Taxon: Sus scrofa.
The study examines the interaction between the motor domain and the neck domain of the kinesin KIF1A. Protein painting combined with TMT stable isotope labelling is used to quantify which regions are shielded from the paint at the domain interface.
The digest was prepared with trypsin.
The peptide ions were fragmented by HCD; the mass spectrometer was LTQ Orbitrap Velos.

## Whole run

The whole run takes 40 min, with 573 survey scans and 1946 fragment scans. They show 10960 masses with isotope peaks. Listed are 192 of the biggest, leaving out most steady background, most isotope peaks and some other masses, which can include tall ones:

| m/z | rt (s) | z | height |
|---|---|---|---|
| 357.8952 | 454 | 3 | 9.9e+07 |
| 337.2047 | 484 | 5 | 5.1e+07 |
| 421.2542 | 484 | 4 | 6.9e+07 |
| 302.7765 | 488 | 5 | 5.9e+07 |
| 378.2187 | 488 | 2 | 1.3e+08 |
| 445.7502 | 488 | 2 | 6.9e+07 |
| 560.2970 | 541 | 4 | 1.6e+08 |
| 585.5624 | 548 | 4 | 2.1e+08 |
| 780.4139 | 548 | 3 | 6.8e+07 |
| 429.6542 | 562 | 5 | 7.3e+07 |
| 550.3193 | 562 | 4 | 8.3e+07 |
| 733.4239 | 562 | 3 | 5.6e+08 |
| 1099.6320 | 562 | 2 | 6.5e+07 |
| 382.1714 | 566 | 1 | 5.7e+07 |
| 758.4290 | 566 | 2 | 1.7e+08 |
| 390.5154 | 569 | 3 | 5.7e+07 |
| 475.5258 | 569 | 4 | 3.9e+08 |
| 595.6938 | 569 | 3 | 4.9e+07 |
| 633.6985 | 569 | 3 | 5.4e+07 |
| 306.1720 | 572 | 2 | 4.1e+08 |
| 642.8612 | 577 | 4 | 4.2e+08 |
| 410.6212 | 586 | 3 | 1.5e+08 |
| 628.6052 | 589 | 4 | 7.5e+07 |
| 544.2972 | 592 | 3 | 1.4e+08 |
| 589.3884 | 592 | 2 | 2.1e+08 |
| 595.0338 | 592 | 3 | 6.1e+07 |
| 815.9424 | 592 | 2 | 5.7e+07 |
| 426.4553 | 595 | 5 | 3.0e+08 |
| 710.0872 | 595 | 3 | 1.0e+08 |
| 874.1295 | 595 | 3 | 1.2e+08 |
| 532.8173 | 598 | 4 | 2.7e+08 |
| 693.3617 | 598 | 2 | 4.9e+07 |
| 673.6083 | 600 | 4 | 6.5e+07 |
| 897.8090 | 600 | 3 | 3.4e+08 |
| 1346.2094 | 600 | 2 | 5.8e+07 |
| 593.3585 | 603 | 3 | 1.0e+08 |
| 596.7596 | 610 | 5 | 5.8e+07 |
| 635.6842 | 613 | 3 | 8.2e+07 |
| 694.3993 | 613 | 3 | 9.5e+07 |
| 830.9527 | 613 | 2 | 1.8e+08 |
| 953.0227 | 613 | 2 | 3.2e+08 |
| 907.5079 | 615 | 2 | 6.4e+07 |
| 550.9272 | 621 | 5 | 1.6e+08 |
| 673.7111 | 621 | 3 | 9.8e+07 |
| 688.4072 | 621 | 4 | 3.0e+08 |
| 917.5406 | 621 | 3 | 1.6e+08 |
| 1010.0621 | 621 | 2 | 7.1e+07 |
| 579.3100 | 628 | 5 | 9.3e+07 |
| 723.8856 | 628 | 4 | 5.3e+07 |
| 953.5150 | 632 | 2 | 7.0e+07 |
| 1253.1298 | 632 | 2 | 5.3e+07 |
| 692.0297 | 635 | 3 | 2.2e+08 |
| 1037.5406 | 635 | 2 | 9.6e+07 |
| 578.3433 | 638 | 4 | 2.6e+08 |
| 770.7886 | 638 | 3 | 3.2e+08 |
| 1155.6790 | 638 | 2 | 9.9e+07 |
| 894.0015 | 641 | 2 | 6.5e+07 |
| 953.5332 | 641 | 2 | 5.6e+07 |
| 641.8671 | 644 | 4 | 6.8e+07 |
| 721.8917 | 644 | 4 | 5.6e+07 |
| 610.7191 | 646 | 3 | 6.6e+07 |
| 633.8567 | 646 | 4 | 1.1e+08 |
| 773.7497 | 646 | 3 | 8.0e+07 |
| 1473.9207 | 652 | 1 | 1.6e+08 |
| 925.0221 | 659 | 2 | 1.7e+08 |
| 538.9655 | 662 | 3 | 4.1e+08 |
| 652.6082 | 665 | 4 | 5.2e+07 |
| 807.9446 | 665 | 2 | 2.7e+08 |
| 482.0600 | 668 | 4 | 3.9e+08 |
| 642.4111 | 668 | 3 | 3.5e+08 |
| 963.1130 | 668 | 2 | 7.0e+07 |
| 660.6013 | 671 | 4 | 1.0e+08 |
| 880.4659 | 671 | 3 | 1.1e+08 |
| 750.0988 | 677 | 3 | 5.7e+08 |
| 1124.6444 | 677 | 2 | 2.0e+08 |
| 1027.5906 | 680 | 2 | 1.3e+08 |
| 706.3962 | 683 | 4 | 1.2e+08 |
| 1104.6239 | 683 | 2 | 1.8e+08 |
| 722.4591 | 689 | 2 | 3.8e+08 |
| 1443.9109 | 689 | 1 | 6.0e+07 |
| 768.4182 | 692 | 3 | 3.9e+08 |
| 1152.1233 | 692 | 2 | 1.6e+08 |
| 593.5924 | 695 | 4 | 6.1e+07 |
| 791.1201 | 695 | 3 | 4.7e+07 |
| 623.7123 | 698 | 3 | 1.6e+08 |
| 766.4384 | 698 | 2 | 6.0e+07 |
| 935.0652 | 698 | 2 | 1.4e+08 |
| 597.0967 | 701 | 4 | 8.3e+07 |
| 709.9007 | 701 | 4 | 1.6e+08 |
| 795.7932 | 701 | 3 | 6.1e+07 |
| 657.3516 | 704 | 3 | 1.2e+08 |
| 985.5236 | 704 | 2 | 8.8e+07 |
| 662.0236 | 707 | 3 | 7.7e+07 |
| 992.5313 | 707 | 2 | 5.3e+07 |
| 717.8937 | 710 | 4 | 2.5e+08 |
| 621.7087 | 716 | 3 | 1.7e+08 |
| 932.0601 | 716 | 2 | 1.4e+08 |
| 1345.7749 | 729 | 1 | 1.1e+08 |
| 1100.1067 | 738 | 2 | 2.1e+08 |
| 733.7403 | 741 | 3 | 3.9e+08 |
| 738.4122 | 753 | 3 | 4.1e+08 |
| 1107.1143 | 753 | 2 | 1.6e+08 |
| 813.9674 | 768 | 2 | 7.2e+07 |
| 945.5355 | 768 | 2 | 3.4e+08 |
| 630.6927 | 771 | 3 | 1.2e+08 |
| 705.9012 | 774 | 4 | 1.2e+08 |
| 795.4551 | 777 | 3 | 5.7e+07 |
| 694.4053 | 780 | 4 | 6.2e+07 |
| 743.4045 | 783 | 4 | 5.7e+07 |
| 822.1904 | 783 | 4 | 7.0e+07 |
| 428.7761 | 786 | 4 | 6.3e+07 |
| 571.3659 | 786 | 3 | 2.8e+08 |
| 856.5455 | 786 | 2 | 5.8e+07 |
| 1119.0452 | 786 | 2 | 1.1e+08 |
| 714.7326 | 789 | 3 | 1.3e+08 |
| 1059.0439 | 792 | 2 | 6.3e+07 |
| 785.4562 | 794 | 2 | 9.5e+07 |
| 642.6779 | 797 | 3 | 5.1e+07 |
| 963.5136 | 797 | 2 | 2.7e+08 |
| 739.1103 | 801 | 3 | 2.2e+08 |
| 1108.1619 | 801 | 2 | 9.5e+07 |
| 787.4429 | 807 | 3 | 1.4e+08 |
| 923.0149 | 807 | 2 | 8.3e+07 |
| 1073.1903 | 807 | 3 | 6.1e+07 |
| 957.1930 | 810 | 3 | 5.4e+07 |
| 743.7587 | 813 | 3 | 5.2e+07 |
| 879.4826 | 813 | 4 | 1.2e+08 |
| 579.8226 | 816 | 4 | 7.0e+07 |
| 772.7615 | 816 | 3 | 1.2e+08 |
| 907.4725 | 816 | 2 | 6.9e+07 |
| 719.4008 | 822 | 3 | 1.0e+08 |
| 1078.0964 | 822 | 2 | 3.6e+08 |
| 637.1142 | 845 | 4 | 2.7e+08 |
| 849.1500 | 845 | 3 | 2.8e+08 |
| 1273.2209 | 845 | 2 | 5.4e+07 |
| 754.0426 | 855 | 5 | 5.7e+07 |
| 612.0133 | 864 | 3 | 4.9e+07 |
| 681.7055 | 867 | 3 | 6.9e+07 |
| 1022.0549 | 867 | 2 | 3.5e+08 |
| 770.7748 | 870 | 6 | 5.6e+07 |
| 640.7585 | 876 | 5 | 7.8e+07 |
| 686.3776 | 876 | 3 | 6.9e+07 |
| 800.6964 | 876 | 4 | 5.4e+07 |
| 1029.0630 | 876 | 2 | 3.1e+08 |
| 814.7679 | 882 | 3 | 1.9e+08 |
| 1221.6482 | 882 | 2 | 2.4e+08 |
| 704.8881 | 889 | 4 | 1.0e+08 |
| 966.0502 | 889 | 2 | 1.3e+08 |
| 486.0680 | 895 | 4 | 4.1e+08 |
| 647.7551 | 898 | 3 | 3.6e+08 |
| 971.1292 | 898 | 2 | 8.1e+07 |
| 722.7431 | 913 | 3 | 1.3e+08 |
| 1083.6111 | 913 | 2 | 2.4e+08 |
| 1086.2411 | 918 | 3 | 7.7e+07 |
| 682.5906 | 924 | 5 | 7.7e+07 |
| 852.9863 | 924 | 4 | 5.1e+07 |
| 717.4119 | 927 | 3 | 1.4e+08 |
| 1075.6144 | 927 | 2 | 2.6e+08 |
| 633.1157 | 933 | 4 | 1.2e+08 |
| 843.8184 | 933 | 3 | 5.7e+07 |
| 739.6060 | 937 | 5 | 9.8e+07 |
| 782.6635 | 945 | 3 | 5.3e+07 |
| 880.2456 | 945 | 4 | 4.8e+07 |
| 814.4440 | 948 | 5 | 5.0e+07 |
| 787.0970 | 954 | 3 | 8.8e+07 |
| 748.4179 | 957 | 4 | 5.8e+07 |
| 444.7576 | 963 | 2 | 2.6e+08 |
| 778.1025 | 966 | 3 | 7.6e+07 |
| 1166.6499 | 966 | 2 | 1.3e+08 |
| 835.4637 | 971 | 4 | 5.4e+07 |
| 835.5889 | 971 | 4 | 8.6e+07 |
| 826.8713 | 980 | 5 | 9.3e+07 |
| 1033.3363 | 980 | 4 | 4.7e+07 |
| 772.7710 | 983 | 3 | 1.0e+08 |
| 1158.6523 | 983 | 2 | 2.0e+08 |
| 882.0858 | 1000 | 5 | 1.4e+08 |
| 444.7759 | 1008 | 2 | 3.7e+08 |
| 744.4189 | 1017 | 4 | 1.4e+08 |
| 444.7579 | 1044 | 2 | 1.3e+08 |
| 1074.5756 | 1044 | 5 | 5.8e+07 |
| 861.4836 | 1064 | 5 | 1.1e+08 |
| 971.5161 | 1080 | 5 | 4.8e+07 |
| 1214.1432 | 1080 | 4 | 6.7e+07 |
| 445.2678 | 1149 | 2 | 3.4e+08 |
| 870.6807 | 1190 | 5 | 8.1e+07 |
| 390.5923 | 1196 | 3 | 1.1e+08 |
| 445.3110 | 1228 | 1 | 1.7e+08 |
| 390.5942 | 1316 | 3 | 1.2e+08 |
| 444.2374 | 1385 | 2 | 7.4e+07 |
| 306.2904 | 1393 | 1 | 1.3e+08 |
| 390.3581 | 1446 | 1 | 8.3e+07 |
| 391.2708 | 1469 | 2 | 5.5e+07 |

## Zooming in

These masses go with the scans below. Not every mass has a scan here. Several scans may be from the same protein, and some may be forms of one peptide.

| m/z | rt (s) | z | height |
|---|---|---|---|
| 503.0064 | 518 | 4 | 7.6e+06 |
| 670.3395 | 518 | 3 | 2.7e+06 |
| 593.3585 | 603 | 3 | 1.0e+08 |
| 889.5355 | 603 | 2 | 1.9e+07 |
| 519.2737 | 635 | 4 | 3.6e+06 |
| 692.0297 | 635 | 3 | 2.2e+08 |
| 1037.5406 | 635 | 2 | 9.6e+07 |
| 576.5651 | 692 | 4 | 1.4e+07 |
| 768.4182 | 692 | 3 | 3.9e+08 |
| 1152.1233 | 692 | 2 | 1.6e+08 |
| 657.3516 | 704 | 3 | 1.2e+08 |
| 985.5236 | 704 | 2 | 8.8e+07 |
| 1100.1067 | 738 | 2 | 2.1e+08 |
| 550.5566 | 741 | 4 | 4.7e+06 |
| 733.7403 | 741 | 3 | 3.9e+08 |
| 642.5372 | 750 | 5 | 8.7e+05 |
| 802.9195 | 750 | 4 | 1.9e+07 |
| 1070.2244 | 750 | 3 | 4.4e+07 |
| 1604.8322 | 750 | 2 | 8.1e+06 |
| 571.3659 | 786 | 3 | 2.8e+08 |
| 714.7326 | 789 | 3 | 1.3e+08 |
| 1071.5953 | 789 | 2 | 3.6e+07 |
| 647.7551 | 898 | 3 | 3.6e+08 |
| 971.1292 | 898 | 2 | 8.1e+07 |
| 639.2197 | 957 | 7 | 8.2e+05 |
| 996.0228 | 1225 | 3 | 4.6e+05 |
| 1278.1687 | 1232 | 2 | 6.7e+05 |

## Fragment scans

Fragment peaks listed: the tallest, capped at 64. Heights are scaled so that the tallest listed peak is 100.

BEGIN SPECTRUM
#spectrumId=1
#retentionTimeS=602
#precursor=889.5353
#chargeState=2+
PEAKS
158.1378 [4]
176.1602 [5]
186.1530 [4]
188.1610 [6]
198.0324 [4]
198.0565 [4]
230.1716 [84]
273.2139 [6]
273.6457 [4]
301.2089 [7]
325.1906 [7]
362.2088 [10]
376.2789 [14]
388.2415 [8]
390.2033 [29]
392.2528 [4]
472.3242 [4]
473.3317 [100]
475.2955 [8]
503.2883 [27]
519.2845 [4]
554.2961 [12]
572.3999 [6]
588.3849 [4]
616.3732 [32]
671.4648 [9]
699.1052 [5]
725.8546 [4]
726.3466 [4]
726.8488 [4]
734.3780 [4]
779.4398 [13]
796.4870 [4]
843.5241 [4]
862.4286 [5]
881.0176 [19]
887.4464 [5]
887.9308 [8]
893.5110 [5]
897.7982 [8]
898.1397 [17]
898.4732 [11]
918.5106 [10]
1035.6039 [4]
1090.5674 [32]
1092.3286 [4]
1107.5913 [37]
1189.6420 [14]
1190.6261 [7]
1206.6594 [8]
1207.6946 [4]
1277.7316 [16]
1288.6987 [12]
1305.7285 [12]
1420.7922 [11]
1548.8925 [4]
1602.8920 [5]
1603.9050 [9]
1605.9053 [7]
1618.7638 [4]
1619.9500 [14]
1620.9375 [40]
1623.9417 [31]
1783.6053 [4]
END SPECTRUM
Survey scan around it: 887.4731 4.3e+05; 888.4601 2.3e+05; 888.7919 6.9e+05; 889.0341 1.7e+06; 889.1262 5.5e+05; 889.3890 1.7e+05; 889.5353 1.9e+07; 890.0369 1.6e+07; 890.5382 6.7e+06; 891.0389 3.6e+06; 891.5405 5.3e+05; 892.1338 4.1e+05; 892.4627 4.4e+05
Fragment ions:
473.3317  y2
230.1716  intact tag
1107.5913  b7
1090.5674  b7-NH3
616.3732  b3
390.2033  b1
503.2883  b2
881.0176  p-NH3 2+
1277.7316  a9
376.2789  y1
1189.6420  b8-NH3
779.4398  b4
1305.7285  b9
554.2961  b7 2+
1288.6987  b9-NH3
918.5106  b5-NH3
362.2088  a1
671.4648  y4
475.2955  a2
1206.6594  b8
572.3999  y3
843.5241  y6
588.3849  a3
Peptide: (tmt)-C(cam)LLYRGDVVPK(tmt)
Probability: 0.99
Could also be: none in contention
Protein: Tubulin alpha-1B chain (TUBA1B, Q2XVP4) (or a close relative)

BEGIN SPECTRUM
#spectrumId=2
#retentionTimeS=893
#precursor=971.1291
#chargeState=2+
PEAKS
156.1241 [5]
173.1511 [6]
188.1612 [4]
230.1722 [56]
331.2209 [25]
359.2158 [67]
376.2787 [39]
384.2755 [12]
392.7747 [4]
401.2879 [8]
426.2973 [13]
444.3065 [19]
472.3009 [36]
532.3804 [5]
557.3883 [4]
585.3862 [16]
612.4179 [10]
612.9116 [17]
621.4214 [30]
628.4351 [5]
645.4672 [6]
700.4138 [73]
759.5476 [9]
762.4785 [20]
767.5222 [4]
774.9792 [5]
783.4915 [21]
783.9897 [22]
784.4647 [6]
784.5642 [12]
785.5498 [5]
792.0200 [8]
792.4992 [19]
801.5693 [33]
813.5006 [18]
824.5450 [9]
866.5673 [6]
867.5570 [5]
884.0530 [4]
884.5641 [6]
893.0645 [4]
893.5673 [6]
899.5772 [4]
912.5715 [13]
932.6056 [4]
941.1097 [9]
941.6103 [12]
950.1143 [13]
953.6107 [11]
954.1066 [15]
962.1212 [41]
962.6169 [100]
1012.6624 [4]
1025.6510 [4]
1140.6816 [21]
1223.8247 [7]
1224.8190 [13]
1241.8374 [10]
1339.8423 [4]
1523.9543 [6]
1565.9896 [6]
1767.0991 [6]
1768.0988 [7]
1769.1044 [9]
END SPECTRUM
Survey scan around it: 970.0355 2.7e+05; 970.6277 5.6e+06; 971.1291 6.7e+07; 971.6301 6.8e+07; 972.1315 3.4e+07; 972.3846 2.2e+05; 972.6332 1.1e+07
Fragment ions:
962.6169  p-NH3 2+
700.4138  b4
359.2158  b1
230.1722  intact tag
962.1212  p-H2O 2+
376.2787  y1
472.3009  b2
801.5693  y4
621.4214  y8 2+
331.2209  a1
783.9897  b11 2+ M+1
783.4915  b11 2+
1140.6816  b8
444.3065  a2
813.5006  b5
612.9116  y8-NH3 2+
585.3862  b3
912.5715  b6
1224.8190  y8-NH3
426.2973  int RIR
612.4179  y8-H2O 2+
1241.8374  y8
792.0200  y11 2+
1223.8247  y8-H2O
645.4672  y3
532.3804  y2
628.4351  y3-NH3
774.9792  b11-NH3 2+
1339.8423  y9-NH3
1025.6510  b7
557.3883  a3
899.5772  y5-NH3
1012.6624  y6-NH3
Peptide: (tmt)-EIIDLVLDRIRK(tmt)
Probability: 0.50
Could also be: (tmt)-ELIDLVLDRIRK(tmt), probability 0.50
Protein: Tubulin alpha-1B chain (TUBA1B, Q2XVP4) (or a close relative)

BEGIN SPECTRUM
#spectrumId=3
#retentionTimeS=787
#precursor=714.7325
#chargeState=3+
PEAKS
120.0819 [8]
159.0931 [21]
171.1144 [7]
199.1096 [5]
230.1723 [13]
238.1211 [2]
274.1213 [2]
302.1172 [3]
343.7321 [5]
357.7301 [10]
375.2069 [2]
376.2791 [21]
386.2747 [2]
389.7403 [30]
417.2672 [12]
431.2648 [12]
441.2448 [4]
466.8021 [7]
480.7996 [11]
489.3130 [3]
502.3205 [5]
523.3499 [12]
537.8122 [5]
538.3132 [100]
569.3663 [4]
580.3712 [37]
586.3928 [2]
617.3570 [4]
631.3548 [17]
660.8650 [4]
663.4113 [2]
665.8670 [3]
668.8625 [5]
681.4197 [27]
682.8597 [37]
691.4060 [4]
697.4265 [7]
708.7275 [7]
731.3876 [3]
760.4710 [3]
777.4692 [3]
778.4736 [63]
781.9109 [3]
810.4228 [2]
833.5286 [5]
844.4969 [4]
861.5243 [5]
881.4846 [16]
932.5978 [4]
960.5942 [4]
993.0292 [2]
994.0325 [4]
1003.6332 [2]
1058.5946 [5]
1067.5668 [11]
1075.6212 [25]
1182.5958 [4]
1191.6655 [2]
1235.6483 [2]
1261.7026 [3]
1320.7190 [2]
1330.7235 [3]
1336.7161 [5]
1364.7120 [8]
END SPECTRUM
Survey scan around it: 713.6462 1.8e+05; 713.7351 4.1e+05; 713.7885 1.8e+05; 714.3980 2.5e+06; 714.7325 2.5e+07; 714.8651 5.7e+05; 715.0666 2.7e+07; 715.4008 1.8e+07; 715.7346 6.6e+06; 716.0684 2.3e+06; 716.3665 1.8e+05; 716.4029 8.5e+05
Fragment ions:
538.3132  b7 2+
778.4736  y5
580.3712  y3
682.8597  b9 2+
389.7403  y5 2+
681.4197  y4
1075.6212  b7
376.2791  y1
159.0931  imm(W)
631.3548  b8 2+
881.4846  y6
230.1723  intact tag
523.3499  y2
431.2648  b5 2+
480.7996  b6 2+
1067.5668  y7
357.7301  b4 2+
1364.7120  b9
120.0819  imm(F)
708.7275  p-H2O 3+
697.4265  b4-NH3
171.1144  int PT-CO
861.5243  b5
199.1096  int PT
833.5286  a5
1336.7161  a9
1058.5946  b7-NH3
844.4969  b5-NH3
1182.5958  y8
960.5942  b6
441.2448  y6 2+
569.3663  b3-NH3
932.5978  a6
1261.7026  b8
781.9109  b11 2+
302.1172  int DW
731.3876  b10 2+
810.4228  b12 2+
386.2747  b1
663.4113  y4-H2O
274.1213  int DW-CO
375.2069  int QFV
586.3928  b3
Peptide: (tmt)-RSIQFVDWCPTGFK(tmt)
Probability: 0.99
Could also be: none in contention
Protein: Tubulin alpha-1B chain (TUBA1B, Q2XVP4)

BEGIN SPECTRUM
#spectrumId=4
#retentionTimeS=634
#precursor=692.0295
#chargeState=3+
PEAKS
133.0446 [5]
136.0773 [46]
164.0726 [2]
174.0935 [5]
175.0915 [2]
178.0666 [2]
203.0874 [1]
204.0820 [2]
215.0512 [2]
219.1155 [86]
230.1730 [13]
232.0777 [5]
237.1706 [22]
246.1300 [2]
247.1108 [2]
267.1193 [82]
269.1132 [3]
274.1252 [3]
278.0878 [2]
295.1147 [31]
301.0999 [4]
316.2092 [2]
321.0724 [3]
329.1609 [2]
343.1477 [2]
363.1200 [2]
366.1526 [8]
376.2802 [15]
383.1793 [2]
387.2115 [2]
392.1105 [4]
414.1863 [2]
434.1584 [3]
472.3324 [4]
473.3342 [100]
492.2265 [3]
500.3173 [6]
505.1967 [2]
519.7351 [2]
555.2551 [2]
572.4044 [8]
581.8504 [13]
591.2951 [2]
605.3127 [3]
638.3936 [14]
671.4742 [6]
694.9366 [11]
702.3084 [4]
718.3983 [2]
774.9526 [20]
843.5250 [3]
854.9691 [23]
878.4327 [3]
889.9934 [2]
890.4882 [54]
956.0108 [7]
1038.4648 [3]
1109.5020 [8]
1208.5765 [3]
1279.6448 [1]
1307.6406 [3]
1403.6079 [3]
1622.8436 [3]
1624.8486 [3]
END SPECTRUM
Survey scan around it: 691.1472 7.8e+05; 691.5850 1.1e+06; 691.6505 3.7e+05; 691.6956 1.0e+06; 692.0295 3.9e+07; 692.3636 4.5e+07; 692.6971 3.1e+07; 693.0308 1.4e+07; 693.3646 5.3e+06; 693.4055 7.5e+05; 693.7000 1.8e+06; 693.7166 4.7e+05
Relative to scan 1, this peptide measures about 296.01 Da heavier. The peaks in common include scan 1's y1, y2, y3, y4 and y6. Shifted by that mass, divided by the ion's charge: scan 1's b7 to 1403.6079 (b11 here), b7 2+ to 702.3084 (b11 2+ here).
Fragment ions:
473.3342  y2
267.1193  a2
890.4882  y13 2+
136.0773  imm(Y)
295.1147  b2
854.9691  y12 2+
237.1706  y2 2+
774.9526  y11 2+
376.2802  y1
638.3936  y9 2+
230.1730  intact tag
581.8504  y8 2+
694.9366  y10 2+
366.1526  b3
572.4044  y3
956.0108  y14 2+
500.3173  y7 2+
671.4742  y4
133.0446  imm(C(cam))
232.0777  int AC(cam)
392.1105  int AC(cam)C(cam)
702.3084  b11 2+
434.1584  int C(cam)C(cam)L
492.2265  int YRGD
843.5250  y6
321.0724  int C(cam)C(cam)
1403.6079  b11
274.1252  int C(cam)L
363.1200  int MAC(cam)
505.1967  int AC(cam)C(cam)L
329.1609  int RGD
175.0915  int MA-CO
246.1300  int C(cam)L-CO
204.0820  int AC(cam)-CO
387.2115  int C(cam)LL
203.0874  int MA
Peptide: YMAC(cam)C(cam)LLYRGDVVPK(tmt)
Probability: 0.99
Could also be: none in contention
Protein: Tubulin alpha-1B chain (TUBA1B, Q2XVP4) (or a close relative)

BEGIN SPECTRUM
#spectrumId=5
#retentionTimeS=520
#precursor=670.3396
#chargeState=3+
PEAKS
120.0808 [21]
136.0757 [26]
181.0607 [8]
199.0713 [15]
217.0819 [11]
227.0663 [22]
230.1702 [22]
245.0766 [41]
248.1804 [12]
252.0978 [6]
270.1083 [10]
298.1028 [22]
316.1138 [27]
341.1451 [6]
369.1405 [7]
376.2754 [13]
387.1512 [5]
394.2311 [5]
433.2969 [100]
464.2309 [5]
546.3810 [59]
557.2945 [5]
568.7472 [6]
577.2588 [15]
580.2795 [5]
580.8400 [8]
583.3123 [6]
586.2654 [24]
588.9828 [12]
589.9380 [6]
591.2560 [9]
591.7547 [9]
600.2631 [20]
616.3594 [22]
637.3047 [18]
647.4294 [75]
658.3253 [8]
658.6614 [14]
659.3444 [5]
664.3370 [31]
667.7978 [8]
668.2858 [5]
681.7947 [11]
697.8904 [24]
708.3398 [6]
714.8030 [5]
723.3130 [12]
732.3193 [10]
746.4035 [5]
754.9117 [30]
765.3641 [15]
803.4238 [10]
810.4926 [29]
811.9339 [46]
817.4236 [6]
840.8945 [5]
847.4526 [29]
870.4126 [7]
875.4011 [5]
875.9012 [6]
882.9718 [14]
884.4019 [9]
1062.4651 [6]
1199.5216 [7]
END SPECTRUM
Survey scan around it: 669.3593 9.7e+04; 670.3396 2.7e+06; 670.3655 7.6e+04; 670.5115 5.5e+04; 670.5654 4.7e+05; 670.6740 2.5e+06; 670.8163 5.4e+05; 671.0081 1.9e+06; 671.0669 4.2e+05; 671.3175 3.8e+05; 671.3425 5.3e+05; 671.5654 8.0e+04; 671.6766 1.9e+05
Fragment ions:
433.2969  y2
647.4294  y4
546.3810  y3
811.9339  y12 2+
245.0766  b2
664.3370  p-H2O 3+
754.9117  y11 2+
810.4926  y5
847.4526  y13 2+
316.1138  b3
136.0757  imm(Y)
697.8904  y10 2+
298.1028  b3-H2O
227.0663  b2-H2O
616.3594  y9 2+
230.1702  intact tag
600.2631  b11 2+
882.9718  y14 2+
376.2754  y1
723.3130  b13-H2O 2+
588.9828  y14 3+
217.0819  a2
681.7947  b12 2+
803.4238  y12-NH3 2+
732.3193  b13 2+
591.7547  b11-NH3 2+
591.2560  b11-H2O 2+
580.8400  y8 2+
1199.5216  b11
369.1405  b4-H2O
1062.4651  b10
746.4035  y11-NH3 2+
387.1512  b4
Peptide: EDAANNYARGHYTIGK(tmt)
Probability: 0.90
Could also be: none in contention
Protein: Tubulin alpha-1B chain (TUBA1B, Q2XVP4) (or a close relative)

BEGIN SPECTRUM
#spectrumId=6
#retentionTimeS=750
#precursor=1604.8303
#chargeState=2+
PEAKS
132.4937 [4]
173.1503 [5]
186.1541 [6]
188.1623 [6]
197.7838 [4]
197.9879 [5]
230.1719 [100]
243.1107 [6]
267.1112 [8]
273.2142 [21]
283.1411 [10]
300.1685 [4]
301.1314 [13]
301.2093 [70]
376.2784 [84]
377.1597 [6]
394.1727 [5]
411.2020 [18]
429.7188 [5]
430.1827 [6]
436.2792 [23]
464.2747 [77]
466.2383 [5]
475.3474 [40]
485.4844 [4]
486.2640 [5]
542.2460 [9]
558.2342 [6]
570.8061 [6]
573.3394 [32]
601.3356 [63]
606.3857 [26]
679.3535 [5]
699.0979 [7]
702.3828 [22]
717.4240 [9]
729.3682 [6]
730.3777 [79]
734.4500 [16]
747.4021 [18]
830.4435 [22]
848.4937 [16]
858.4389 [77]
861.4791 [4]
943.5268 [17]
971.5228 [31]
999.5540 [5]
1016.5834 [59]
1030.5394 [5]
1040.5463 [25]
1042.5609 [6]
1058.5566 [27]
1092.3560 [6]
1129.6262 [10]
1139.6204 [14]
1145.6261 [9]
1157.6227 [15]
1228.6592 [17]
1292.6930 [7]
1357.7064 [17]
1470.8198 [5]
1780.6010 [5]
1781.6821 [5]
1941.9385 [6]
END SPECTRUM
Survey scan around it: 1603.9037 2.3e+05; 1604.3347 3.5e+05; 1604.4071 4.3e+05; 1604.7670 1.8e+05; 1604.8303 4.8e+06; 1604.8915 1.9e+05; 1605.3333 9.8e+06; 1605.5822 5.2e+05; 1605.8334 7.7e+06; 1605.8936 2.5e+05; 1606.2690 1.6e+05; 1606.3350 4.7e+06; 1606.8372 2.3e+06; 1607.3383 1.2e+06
Fragment ions:
230.1719  intact tag
376.2784  y1
730.3777  b4
858.4389  b5
464.2747  b2
301.2093  b1
601.3356  b3
1016.5834  y7
475.3474  y2
573.3394  a3
971.5228  b6
1058.5566  b7
606.3857  y3
1040.5463  b7-H2O
436.2792  a2
702.3828  a4
830.4435  a5
273.2142  a1
411.2020  int PANQ
1357.7064  b10
1228.6592  b9
943.5268  a6
848.4937  y5
734.4500  y4
1157.6227  b8
1139.6204  b8-H2O
301.1314  int YH
283.1411  int PAN
1129.6262  a8
542.2460  int PANQM
717.4240  y4-NH3
1145.6261  y8
267.1112  int HE
1292.6930  y9
243.1107  int NQ
558.2342  int YHEQ
999.5540  y7-NH3
Peptide: (tmt)-AYHEQLSVAEITNAC(cam)FEPANQMVK(tmt)
Probability: 0.99
Could also be: none in contention
Protein: Tubulin alpha-1B chain (TUBA1B, Q2XVP4) (or a close relative)

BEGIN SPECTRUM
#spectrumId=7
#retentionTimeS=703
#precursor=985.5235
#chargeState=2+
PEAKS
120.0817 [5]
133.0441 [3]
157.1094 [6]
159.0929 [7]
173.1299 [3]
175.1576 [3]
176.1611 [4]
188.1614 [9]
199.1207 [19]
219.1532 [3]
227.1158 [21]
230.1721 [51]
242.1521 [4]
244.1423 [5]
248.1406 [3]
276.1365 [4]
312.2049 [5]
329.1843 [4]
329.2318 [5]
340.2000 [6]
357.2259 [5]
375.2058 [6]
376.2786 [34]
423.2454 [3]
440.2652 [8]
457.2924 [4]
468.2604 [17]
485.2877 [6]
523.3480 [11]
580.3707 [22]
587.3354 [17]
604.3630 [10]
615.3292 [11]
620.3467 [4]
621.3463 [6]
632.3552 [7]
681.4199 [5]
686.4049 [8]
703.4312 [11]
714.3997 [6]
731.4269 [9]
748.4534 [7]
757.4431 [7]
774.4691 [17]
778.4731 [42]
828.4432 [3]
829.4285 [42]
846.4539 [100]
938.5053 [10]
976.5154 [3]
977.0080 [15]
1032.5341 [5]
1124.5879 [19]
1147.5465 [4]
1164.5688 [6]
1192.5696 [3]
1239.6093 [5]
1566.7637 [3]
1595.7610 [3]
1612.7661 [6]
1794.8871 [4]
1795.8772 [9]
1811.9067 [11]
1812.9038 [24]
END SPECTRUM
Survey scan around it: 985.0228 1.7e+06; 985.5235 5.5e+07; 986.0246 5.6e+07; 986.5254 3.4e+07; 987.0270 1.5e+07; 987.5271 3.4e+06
Compared with scan 3, this peptide measures about 172.14 Da lighter. Shared peaks include that scan's y1, y2, y3, y4 and y5. Moved by the same mass: scan 3's b9 to 1192.5696.
Fragment ions:
846.4539  b7
230.1721  intact tag
778.4731  y5
829.4285  b7-NH3
376.2786  y1
580.3707  y3
227.1158  b2-NH3
1124.5879  y7
468.2604  b4-NH3
977.0080  p-NH3 2+
615.3292  b5-NH3
523.3480  y2
703.4312  a6
938.5053  y6
604.3630  a5
731.4269  b6
159.0929  imm(W)
632.3552  b5
340.2000  b3-NH3
1164.5688  a9
485.2877  b4
375.2058  int QFV
714.3997  b6-NH3
329.2318  a3
244.1423  b2
681.4199  y4
357.2259  b3
1239.6093  y8
120.0817  imm(F)
1032.5341  b8
242.1521  int IQ
457.2924  a4
276.1365  int QF
329.1843  int SIQ
1192.5696  b9
133.0441  imm(C(cam))
248.1406  int QF-CO
828.4432  b7-H2O
976.5154  p-H2O 2+
Peptide: RSIQFVDWC(cam)PTGFK(tmt)
Probability: 0.99
Could also be: none in contention
Protein: Tubulin alpha-1B chain (TUBA1B, Q2XVP4)

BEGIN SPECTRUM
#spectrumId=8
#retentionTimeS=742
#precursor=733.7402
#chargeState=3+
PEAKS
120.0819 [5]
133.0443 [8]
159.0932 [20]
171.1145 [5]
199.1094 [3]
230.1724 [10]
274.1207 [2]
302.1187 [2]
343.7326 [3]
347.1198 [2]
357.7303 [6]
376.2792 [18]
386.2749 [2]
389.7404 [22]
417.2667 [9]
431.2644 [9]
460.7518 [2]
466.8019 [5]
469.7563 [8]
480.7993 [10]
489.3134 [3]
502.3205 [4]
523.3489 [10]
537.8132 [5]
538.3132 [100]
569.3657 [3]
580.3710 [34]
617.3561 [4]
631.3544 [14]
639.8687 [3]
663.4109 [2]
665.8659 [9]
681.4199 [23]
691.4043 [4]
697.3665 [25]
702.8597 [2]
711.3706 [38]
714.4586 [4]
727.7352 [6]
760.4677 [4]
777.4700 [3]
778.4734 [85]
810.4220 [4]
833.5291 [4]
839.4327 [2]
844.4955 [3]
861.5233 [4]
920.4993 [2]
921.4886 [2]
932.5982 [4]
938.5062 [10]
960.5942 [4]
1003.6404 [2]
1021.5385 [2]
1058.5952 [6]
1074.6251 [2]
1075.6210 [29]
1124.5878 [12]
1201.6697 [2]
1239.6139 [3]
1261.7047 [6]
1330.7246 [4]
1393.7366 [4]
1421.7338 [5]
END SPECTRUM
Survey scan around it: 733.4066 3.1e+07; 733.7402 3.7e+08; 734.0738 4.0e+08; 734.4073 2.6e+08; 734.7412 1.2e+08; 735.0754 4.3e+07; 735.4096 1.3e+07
Against scan 3, this peptide measures about 57.02 Da heavier. Shared peaks include that scan's b8, b8 2+, y1, y2, y3, y4, y5 and y5 2+. Shifted by that mass, divided by the ion's charge: scan 3's b9 to 1421.7338, b9 2+ to 711.3706, b11 2+ to 810.4220, y6 to 938.5062, y6 2+ to 469.7563.
Fragment ions:
538.3132  b7 2+
778.4734  y5
711.3706  b9 2+
580.3710  y3
1075.6210  b7
681.4199  y4
389.7404  y5 2+
159.0932  imm(W)
376.2792  y1
631.3544  b8 2+
1124.5878  y7
523.3489  y2
938.5062  y6
230.1724  intact tag
480.7993  b6 2+
431.2644  b5 2+
133.0443  imm(C(cam))
469.7563  y6 2+
357.7303  b4 2+
1058.5952  b7-NH3
727.7352  p-H2O 3+
1261.7047  b8
120.0819  imm(F)
1421.7338  b9
171.1145  int PT-CO
861.5233  b5
714.4586  b4
1393.7366  a9
810.4220  b11 2+
960.5942  b6
833.5291  a5
932.5982  a6
760.4677  y5-H2O
199.1094  int PT
1239.6139  y8
844.4955  b5-NH3
569.3657  b3-NH3
386.2749  b1
302.1187  int DW
274.1207  int DW-CO
460.7518  y6-H2O 2+
663.4109  y4-H2O
702.8597  b9-NH3 2+
347.1198  int WC(cam)
920.4993  y6-H2O
Peptide: (tmt)-RSIQFVDWC(cam)PTGFK(tmt)
Probability: 0.99
Could also be: none in contention
Protein: Tubulin alpha-1B chain (TUBA1B, Q2XVP4)

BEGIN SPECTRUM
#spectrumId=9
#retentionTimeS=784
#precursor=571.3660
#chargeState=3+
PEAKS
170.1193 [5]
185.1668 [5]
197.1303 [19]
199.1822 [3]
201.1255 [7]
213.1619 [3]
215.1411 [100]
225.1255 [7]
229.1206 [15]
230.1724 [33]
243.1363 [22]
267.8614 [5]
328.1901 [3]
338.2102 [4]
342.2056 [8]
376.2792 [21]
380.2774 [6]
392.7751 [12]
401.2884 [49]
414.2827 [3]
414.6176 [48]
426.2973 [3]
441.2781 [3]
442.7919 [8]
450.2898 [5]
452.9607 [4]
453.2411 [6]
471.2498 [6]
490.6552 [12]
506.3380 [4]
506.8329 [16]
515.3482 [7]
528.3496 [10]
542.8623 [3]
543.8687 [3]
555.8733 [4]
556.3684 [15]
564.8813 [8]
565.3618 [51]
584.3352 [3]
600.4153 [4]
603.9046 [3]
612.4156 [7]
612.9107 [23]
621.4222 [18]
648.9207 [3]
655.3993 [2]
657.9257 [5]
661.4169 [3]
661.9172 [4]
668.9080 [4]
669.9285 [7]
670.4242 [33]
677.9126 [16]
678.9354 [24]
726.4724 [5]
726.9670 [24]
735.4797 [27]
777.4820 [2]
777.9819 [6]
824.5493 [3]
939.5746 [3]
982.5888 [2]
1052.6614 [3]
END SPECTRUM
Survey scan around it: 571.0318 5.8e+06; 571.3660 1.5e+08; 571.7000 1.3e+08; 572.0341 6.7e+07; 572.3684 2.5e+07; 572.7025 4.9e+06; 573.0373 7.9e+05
Fragment ions:
215.1411  a2
565.3618  p-H2O 3+
401.2884  y4 2+
670.4242  y9-NH3 2+
230.1724  intact tag
735.4797  y10 2+
678.9354  y9 2+
726.9670  y10-NH3 2+
612.9107  y8-NH3 2+
243.1363  b2
376.2792  y1
621.4222  y8 2+
506.8329  y6-NH3 2+
229.1206  int ID
556.3684  y7-NH3 2+
392.7751  y4-NH3 2+
490.6552  y10 3+
528.3496  y11 3+
564.8813  y7 2+
342.2056  int IID
612.4156  y8-H2O 2+
225.1255  b2-H2O
669.9285  y9-H2O 2+
515.3482  y6 2+
201.1255  int ID-CO
453.2411  b4-H2O
471.2498  b4
726.4724  y10-H2O 2+
185.1668  int LV-CO
450.2898  y5-NH3 2+
668.9080  b11 2+
452.9607  y9 3+
506.3380  y6-H2O 2+
555.8733  y7-H2O 2+
338.2102  b3-H2O
328.1901  int DLV
213.1619  int LV
426.2973  int RIR
441.2781  int IDLV
584.3352  b5
Peptide: EIIDLVLDRIRK(tmt)
Probability: 0.50
Could also be: ELIDLVLDRIRK(tmt), probability 0.50
Protein: Tubulin alpha-1B chain (TUBA1B, Q2XVP4) (or a close relative)

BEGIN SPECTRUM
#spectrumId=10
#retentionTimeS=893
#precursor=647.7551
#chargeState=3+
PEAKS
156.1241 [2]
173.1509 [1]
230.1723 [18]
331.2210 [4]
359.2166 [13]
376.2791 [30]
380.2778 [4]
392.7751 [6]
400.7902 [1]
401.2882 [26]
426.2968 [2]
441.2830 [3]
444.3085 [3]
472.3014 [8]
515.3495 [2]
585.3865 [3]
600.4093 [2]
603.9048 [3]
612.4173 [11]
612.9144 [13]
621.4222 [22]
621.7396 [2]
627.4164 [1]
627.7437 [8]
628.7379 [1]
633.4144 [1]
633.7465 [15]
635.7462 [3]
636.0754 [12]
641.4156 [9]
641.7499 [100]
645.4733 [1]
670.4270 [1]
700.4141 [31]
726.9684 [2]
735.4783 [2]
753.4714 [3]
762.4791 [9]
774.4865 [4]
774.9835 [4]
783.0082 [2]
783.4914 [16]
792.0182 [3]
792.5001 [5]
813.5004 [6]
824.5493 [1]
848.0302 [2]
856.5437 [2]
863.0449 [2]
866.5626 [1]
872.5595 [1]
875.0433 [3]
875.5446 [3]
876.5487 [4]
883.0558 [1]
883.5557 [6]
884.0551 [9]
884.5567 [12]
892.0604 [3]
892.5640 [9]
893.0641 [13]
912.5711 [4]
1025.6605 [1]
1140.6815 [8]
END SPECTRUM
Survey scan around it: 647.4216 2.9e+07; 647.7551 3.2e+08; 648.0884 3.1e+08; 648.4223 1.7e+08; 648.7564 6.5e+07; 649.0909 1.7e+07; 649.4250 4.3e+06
Fragment ions:
641.7499  p-H2O 3+
700.4141  b4
376.2791  y1
401.2882  y4 2+
621.4222  y8 2+
230.1723  intact tag
783.4914  b11 2+
612.9144  y8-NH3 2+
359.2166  b1
612.4173  y8-H2O 2+
1140.6815  b8
472.3014  b2
392.7751  y4-NH3 2+
813.5004  b5
774.9835  b11-NH3 2+
912.5711  b6
331.2210  a1
774.4865  b11-H2O 2+
585.3865  b3
792.0182  y11 2+
444.3085  a2
735.4783  y10 2+
726.9684  y10-NH3 2+
515.3495  y6 2+
426.2968  int RIR
670.4270  y9-NH3 2+
645.4733  y3
1025.6605  b7
Peptide: (tmt)-EIIDLVLDRIRK(tmt)
Probability: 0.50
Could also be: (tmt)-ELIDLVLDRIRK(tmt), probability 0.50
Protein: Tubulin alpha-1B chain (TUBA1B, Q2XVP4) (or a close relative)

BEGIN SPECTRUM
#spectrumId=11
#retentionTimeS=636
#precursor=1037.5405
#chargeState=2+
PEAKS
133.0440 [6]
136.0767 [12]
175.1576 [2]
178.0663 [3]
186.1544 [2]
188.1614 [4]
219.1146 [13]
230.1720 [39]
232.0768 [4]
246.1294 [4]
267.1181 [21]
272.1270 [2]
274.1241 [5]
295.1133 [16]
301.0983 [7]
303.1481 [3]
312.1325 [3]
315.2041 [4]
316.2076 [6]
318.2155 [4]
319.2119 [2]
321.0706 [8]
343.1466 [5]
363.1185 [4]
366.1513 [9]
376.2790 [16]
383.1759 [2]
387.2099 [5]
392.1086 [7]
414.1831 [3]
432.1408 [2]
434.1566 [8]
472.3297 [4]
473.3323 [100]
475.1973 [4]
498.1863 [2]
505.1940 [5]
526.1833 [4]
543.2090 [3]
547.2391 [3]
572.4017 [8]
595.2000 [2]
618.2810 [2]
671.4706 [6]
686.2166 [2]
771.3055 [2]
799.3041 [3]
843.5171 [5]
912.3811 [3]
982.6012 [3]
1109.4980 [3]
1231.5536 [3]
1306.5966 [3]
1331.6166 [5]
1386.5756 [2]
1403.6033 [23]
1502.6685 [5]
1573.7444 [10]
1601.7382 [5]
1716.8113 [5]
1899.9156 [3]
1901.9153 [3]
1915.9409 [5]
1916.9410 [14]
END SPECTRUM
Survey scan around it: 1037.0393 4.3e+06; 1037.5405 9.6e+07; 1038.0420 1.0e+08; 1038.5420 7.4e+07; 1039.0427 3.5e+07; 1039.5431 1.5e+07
Same neutral mass as scan 4, at another charge and at about the same time. Shared peaks include scan 4's b2, b3, b11, y1, y2, y3, y4 and y6.
Fragment ions:
473.3323  y2
230.1720  intact tag
1403.6033  b11
267.1181  a2
295.1133  b2
376.2790  y1
136.0767  imm(Y)
1573.7444  a13
366.1513  b3
572.4017  y3
434.1566  int C(cam)C(cam)L
321.0706  int C(cam)C(cam)
392.1086  int AC(cam)C(cam)
671.4706  y4
133.0440  imm(C(cam))
274.1241  int C(cam)L
1502.6685  b12
505.1940  int AC(cam)C(cam)L
843.5171  y6
1601.7382  b13
387.2099  int C(cam)LL
232.0768  int AC(cam)
526.1833  b4
363.1185  int MAC(cam)
246.1294  int C(cam)L-CO
1231.5536  b9
982.6012  y7-NH3
799.3041  b6
912.3811  b7
547.2391  int C(cam)C(cam)LL
686.2166  b5
771.3055  a6
498.1863  a4
272.1270  int GDV
1386.5756  b11-NH3
Peptide: YMAC(cam)C(cam)LLYRGDVVPK(tmt)
Probability: 0.99
Could also be: none in contention
Protein: Tubulin alpha-1B chain (TUBA1B, Q2XVP4) (or a close relative)

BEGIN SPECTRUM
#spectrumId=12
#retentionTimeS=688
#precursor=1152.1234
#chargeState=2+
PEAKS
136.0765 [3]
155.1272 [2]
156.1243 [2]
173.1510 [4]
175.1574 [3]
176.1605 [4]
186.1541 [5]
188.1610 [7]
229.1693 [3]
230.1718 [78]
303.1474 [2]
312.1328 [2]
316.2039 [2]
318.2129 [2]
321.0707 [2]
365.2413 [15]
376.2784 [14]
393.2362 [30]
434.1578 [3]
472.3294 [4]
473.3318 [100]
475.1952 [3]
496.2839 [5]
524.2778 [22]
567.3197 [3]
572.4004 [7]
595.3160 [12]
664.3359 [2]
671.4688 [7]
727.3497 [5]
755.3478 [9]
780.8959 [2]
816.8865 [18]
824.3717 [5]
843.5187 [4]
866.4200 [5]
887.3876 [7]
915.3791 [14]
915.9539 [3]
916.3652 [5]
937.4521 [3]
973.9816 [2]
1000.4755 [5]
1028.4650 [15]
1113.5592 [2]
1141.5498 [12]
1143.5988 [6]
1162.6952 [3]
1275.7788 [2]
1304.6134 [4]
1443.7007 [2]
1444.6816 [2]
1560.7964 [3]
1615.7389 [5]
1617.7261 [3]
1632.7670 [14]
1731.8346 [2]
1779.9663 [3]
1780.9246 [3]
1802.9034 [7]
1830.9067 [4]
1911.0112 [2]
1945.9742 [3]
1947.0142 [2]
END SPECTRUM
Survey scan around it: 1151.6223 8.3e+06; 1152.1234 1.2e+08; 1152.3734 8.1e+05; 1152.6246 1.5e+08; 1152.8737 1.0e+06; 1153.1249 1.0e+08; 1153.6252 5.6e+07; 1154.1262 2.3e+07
Compared with scan 4, this peptide measures about 229.17 Da heavier. The peaks in common include scan 4's y1, y2, y3, y4 and y6. Moved by the same mass, divided by the ion's charge: scan 4's b2 to 524.2778, b3 to 595.3160, b11 to 1632.7670, b11 2+ to 816.8865.
Fragment ions:
473.3318  y2
230.1718  intact tag
393.2362  b1
524.2778  b2
816.8865  b11 2+
365.2413  a1
1028.4650  b6
915.3791  b5
1632.7670  b11
376.2784  y1
1141.5498  b7
595.3160  b3
755.3478  b4
887.3876  a5
671.4688  y4
1802.9034  a13
572.4004  y3
1143.5988  p-NH3 2+
496.2839  a2
1615.7389  b11-NH3
727.3497  a4
1000.4755  a6
866.4200  b12 2+
1830.9067  b13
1304.6134  b8
843.5187  y6
915.9539  b13 2+
567.3197  a3
434.1578  int C(cam)C(cam)L
136.0765  imm(Y)
1779.9663  y13
1162.6952  y8
1731.8346  b12
1911.0112  y14
1443.7007  b9-NH3
1275.7788  y9
321.0707  int C(cam)C(cam)
1113.5592  a7
Peptide: (tmt)-YMAC(cam)C(cam)LLYRGDVVPK(tmt)
Probability: 0.99
Could also be: none in contention
Protein: Tubulin alpha-1B chain (TUBA1B, Q2XVP4) (or a close relative)

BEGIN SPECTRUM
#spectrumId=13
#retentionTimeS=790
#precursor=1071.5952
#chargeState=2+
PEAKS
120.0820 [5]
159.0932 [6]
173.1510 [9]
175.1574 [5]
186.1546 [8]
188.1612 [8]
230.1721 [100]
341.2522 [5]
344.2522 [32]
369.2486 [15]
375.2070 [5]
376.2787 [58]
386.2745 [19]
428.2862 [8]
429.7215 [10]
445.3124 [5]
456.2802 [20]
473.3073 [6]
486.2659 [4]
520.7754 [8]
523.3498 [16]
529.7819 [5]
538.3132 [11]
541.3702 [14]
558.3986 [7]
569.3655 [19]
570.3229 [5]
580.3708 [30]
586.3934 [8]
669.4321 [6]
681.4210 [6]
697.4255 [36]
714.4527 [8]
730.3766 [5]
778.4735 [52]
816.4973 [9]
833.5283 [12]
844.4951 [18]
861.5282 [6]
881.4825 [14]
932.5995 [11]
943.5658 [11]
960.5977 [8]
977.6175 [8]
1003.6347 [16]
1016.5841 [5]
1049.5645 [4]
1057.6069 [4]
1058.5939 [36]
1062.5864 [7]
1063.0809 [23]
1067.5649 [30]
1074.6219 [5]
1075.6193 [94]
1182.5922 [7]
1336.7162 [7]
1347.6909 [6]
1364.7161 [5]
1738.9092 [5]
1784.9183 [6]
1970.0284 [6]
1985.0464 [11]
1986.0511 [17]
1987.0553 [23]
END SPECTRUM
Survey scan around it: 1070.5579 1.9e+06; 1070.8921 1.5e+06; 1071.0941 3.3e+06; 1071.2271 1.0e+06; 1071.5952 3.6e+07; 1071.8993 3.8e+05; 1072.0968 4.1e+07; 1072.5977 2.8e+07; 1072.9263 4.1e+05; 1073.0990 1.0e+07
Same neutral mass as scan 3, at another charge and at about the same time. Recurring here: that scan's y1, y2, y3, y4, y5, y6, y7 and y8.
Fragment ions:
230.1721  intact tag
1075.6193  b7
376.2787  y1
778.4735  y5
697.4255  b4-NH3
1058.5939  b7-NH3
580.3708  y3
1067.5649  y7
1063.0809  p-NH3 2+
456.2802  b2-NH3
386.2745  b1
569.3655  b3-NH3
844.4951  b5-NH3
523.3498  y2
881.4825  y6
833.5283  a5
932.5995  a6
943.5658  b6-NH3
538.3132  b7 2+
960.5977  b6
714.4527  b4
586.3934  b3
1182.5922  y8
1336.7162  a9
558.3986  a3
1062.5864  p-H2O 2+
681.4210  y4
861.5282  b5
473.3073  b2
1347.6909  b9-NH3
159.0932  imm(W)
445.3124  a2
1738.9092  y13-H2O
375.2070  int QFV
120.0820  imm(F)
1364.7161  b9
1057.6069  b7-H2O
Peptide: (tmt)-RSIQFVDWCPTGFK(tmt)
Probability: 0.99
Could also be: none in contention
Protein: Tubulin alpha-1B chain (TUBA1B, Q2XVP4)

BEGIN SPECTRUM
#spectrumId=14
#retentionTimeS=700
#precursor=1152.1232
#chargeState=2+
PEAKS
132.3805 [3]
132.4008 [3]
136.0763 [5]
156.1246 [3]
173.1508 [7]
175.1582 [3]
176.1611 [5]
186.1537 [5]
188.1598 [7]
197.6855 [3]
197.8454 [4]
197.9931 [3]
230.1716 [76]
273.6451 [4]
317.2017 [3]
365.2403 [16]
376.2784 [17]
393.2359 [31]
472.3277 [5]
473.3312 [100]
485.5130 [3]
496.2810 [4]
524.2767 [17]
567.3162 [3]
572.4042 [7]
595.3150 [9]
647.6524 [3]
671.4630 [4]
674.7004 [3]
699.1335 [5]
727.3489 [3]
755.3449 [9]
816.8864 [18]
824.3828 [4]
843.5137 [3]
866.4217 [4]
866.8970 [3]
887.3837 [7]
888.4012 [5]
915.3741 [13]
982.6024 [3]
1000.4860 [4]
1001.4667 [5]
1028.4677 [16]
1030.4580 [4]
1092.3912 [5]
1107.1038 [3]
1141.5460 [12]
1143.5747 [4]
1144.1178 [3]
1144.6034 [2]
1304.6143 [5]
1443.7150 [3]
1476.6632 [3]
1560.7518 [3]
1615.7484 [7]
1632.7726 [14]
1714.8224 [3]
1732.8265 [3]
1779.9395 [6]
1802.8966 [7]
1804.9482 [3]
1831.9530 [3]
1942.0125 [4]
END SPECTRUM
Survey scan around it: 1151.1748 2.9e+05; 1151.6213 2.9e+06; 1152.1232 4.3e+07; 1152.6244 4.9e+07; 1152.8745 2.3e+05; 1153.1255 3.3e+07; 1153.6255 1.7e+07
The same precursor as scan 12 and at about the same time. Shared peaks include that scan's b11 2+, b12 2+, y1, y2, y3, y4, y6 and y13.
Fragment ions:
473.3312  y2
230.1716  intact tag
393.2359  b1
816.8864  b11 2+
524.2767  b2
376.2784  y1
1028.4677  b6
365.2403  a1
1632.7726  b11
915.3741  b5
1141.5460  b7
755.3449  b4
595.3150  b3
887.3837  a5
572.4042  y3
1615.7484  b11-NH3
1779.9395  y13
1304.6143  b8
136.0763  imm(Y)
496.2810  a2
866.4217  b12 2+
671.4630  y4
567.3162  a3
727.3489  a4
982.6024  y7-NH3
1714.8224  b12-NH3
843.5137  y6
Peptide: (tmt)-YMAC(cam)C(cam)LLYRGDVVPK(tmt)
Probability: 0.99
Could also be: none in contention
Protein: Tubulin alpha-1B chain (TUBA1B, Q2XVP4) (or a close relative)

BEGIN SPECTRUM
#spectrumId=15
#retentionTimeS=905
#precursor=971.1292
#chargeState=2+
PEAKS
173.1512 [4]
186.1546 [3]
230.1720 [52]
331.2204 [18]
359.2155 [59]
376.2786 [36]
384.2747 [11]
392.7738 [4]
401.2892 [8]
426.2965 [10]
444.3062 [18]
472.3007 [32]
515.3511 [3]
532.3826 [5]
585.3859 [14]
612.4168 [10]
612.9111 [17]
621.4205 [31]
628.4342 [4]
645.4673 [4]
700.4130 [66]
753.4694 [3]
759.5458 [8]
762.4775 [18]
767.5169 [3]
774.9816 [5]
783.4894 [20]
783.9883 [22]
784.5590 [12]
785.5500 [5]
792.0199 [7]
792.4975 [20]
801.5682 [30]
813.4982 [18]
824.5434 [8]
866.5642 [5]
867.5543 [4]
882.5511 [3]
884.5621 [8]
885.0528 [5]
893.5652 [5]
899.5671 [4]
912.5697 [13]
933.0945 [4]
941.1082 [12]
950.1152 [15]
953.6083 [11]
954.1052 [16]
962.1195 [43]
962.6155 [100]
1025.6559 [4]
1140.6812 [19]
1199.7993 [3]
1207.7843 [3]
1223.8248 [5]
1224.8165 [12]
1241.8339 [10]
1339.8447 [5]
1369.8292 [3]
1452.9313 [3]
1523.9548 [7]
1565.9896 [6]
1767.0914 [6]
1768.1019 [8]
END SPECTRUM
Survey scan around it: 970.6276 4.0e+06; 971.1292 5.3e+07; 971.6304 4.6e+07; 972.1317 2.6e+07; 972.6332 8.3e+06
Fragment ions:
962.6155  p-NH3 2+
700.4130  b4
359.2155  b1
230.1720  intact tag
962.1195  p-H2O 2+
376.2786  y1
472.3007  b2
621.4205  y8 2+
801.5682  y4
783.9883  b11 2+ M+1
783.4894  b11 2+
1140.6812  b8
331.2204  a1
813.4982  b5
444.3062  a2
612.9111  y8-NH3 2+
585.3859  b3
912.5697  b6
1224.8165  y8-NH3
1241.8339  y8
612.4168  y8-H2O 2+
426.2965  int RIR
792.0199  y11 2+
1223.8248  y8-H2O
1339.8447  y9-NH3
532.3826  y2
774.9816  b11-NH3 2+
899.5671  y5-NH3
645.4673  y3
628.4342  y3-NH3
1025.6559  b7
1452.9313  y10-NH3
515.3511  y2-NH3
Peptide: (tmt)-EIIDLVLDRIRK(tmt)
Probability: 0.50
Could also be: (tmt)-ELIDLVLDRIRK(tmt), probability 0.50
Protein: Tubulin alpha-1B chain (TUBA1B, Q2XVP4) (or a close relative)

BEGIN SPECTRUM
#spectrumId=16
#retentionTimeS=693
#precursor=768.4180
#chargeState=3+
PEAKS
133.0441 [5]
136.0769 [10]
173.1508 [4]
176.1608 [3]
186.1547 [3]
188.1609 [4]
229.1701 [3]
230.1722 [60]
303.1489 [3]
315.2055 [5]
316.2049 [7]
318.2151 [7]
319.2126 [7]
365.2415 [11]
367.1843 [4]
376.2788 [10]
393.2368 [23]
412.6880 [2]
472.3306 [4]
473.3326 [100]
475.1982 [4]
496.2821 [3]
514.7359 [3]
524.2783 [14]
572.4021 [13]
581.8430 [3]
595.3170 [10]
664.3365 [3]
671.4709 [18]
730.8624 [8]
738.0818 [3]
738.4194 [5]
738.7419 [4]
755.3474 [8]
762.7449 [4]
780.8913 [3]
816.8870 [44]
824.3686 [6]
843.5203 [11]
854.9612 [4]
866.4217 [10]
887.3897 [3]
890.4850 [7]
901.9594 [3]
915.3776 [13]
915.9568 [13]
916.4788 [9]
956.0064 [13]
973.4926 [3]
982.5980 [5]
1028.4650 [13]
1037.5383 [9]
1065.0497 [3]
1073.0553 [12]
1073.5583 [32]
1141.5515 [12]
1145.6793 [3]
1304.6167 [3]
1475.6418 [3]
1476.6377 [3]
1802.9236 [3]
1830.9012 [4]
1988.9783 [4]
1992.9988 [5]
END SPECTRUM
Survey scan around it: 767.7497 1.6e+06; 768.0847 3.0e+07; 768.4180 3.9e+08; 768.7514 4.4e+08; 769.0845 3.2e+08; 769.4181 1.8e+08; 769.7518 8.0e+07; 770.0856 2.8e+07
The same neutral mass as scan 12, in a different charge state and at about the same time. Shared peaks include that scan's b12 2+, b13, b13 2+, y1, y2, y3, y4 and y6.
Fragment ions:
473.3326  y2
230.1722  intact tag
816.8870  b11 2+
393.2368  b1
671.4709  y4
524.2783  b2
956.0064  y14 2+
1028.4650  b6
915.3776  b5
915.9568  b13 2+
572.4021  y3
1141.5515  b7
365.2415  a1
843.5203  y6
136.0769  imm(Y)
866.4217  b12 2+
595.3170  b3
376.2788  y1
730.8624  b9 2+
755.3474  b4
890.4850  y13 2+
133.0441  imm(C(cam))
982.5980  y7-NH3
854.9612  y12 2+
1830.9012  b13
762.7449  p-NH3 3+
1304.6167  b8
496.2821  a2
581.8430  y8 2+
887.3897  a5
Peptide: (tmt)-YMAC(cam)C(cam)LLYRGDVVPK(tmt)
Probability: 0.99
Could also be: none in contention
Protein: Tubulin alpha-1B chain (TUBA1B, Q2XVP4) (or a close relative)

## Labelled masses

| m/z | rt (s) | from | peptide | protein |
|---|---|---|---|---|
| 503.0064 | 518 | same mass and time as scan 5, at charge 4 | EDAANNYARGHYTIGK(tmt) | TUBA1B (or a close relative) |
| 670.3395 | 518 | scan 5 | EDAANNYARGHYTIGK(tmt) | TUBA1B (or a close relative) |
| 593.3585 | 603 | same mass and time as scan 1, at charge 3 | (tmt)-C(cam)LLYRGDVVPK(tmt) | TUBA1B (or a close relative) |
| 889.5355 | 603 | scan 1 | (tmt)-C(cam)LLYRGDVVPK(tmt) | TUBA1B (or a close relative) |
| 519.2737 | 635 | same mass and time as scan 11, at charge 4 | YMAC(cam)C(cam)LLYRGDVVPK(tmt) | TUBA1B (or a close relative) |
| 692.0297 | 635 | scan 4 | YMAC(cam)C(cam)LLYRGDVVPK(tmt) | TUBA1B (or a close relative) |
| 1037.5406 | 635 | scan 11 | YMAC(cam)C(cam)LLYRGDVVPK(tmt) | TUBA1B (or a close relative) |
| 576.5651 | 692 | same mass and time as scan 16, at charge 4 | (tmt)-YMAC(cam)C(cam)LLYRGDVVPK(tmt) | TUBA1B (or a close relative) |
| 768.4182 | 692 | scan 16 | (tmt)-YMAC(cam)C(cam)LLYRGDVVPK(tmt) | TUBA1B (or a close relative) |
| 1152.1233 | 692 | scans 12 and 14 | (tmt)-YMAC(cam)C(cam)LLYRGDVVPK(tmt) | TUBA1B (or a close relative) |
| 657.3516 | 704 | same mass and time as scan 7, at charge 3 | RSIQFVDWC(cam)PTGFK(tmt) | TUBA1B |
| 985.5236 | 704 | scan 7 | RSIQFVDWC(cam)PTGFK(tmt) | TUBA1B |
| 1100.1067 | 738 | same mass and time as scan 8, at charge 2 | (tmt)-RSIQFVDWC(cam)PTGFK(tmt) | TUBA1B |
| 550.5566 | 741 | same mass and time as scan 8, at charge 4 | (tmt)-RSIQFVDWC(cam)PTGFK(tmt) | TUBA1B |
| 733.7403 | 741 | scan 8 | (tmt)-RSIQFVDWC(cam)PTGFK(tmt) | TUBA1B |
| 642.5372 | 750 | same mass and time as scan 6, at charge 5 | (tmt)-AYHEQLSVAEITNAC(cam)FEPANQMVK(tmt) | TUBA1B (or a close relative) |
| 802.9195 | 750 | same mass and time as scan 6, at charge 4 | (tmt)-AYHEQLSVAEITNAC(cam)FEPANQMVK(tmt) | TUBA1B (or a close relative) |
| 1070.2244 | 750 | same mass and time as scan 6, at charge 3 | (tmt)-AYHEQLSVAEITNAC(cam)FEPANQMVK(tmt) | TUBA1B (or a close relative) |
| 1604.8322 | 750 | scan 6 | (tmt)-AYHEQLSVAEITNAC(cam)FEPANQMVK(tmt) | TUBA1B (or a close relative) |
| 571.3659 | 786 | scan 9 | EIIDLVLDRIRK(tmt) (I or L uncertain) | TUBA1B (or a close relative) |
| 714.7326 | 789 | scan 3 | (tmt)-RSIQFVDWCPTGFK(tmt) | TUBA1B |
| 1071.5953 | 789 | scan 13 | (tmt)-RSIQFVDWCPTGFK(tmt) | TUBA1B |
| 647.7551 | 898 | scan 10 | (tmt)-EIIDLVLDRIRK(tmt) (I or L uncertain) | TUBA1B (or a close relative) |
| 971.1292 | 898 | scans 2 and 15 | (tmt)-EIIDLVLDRIRK(tmt) (I or L uncertain) | TUBA1B (or a close relative) |
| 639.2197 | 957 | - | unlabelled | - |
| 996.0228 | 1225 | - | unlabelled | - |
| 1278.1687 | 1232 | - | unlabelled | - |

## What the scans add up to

- Scans 1, 2, 3, 4, 5, 6, 7, 8, 9, 10, 11, 12, 13, 14, 15 and 16: 6 peptides of Tubulin alpha-1B chain (TUBA1B, Q2XVP4). These scans cover residues 97-124, 281-304, 312-326 and 339-352 of its 451 residues. 5 of the peptides could also come from a close relative.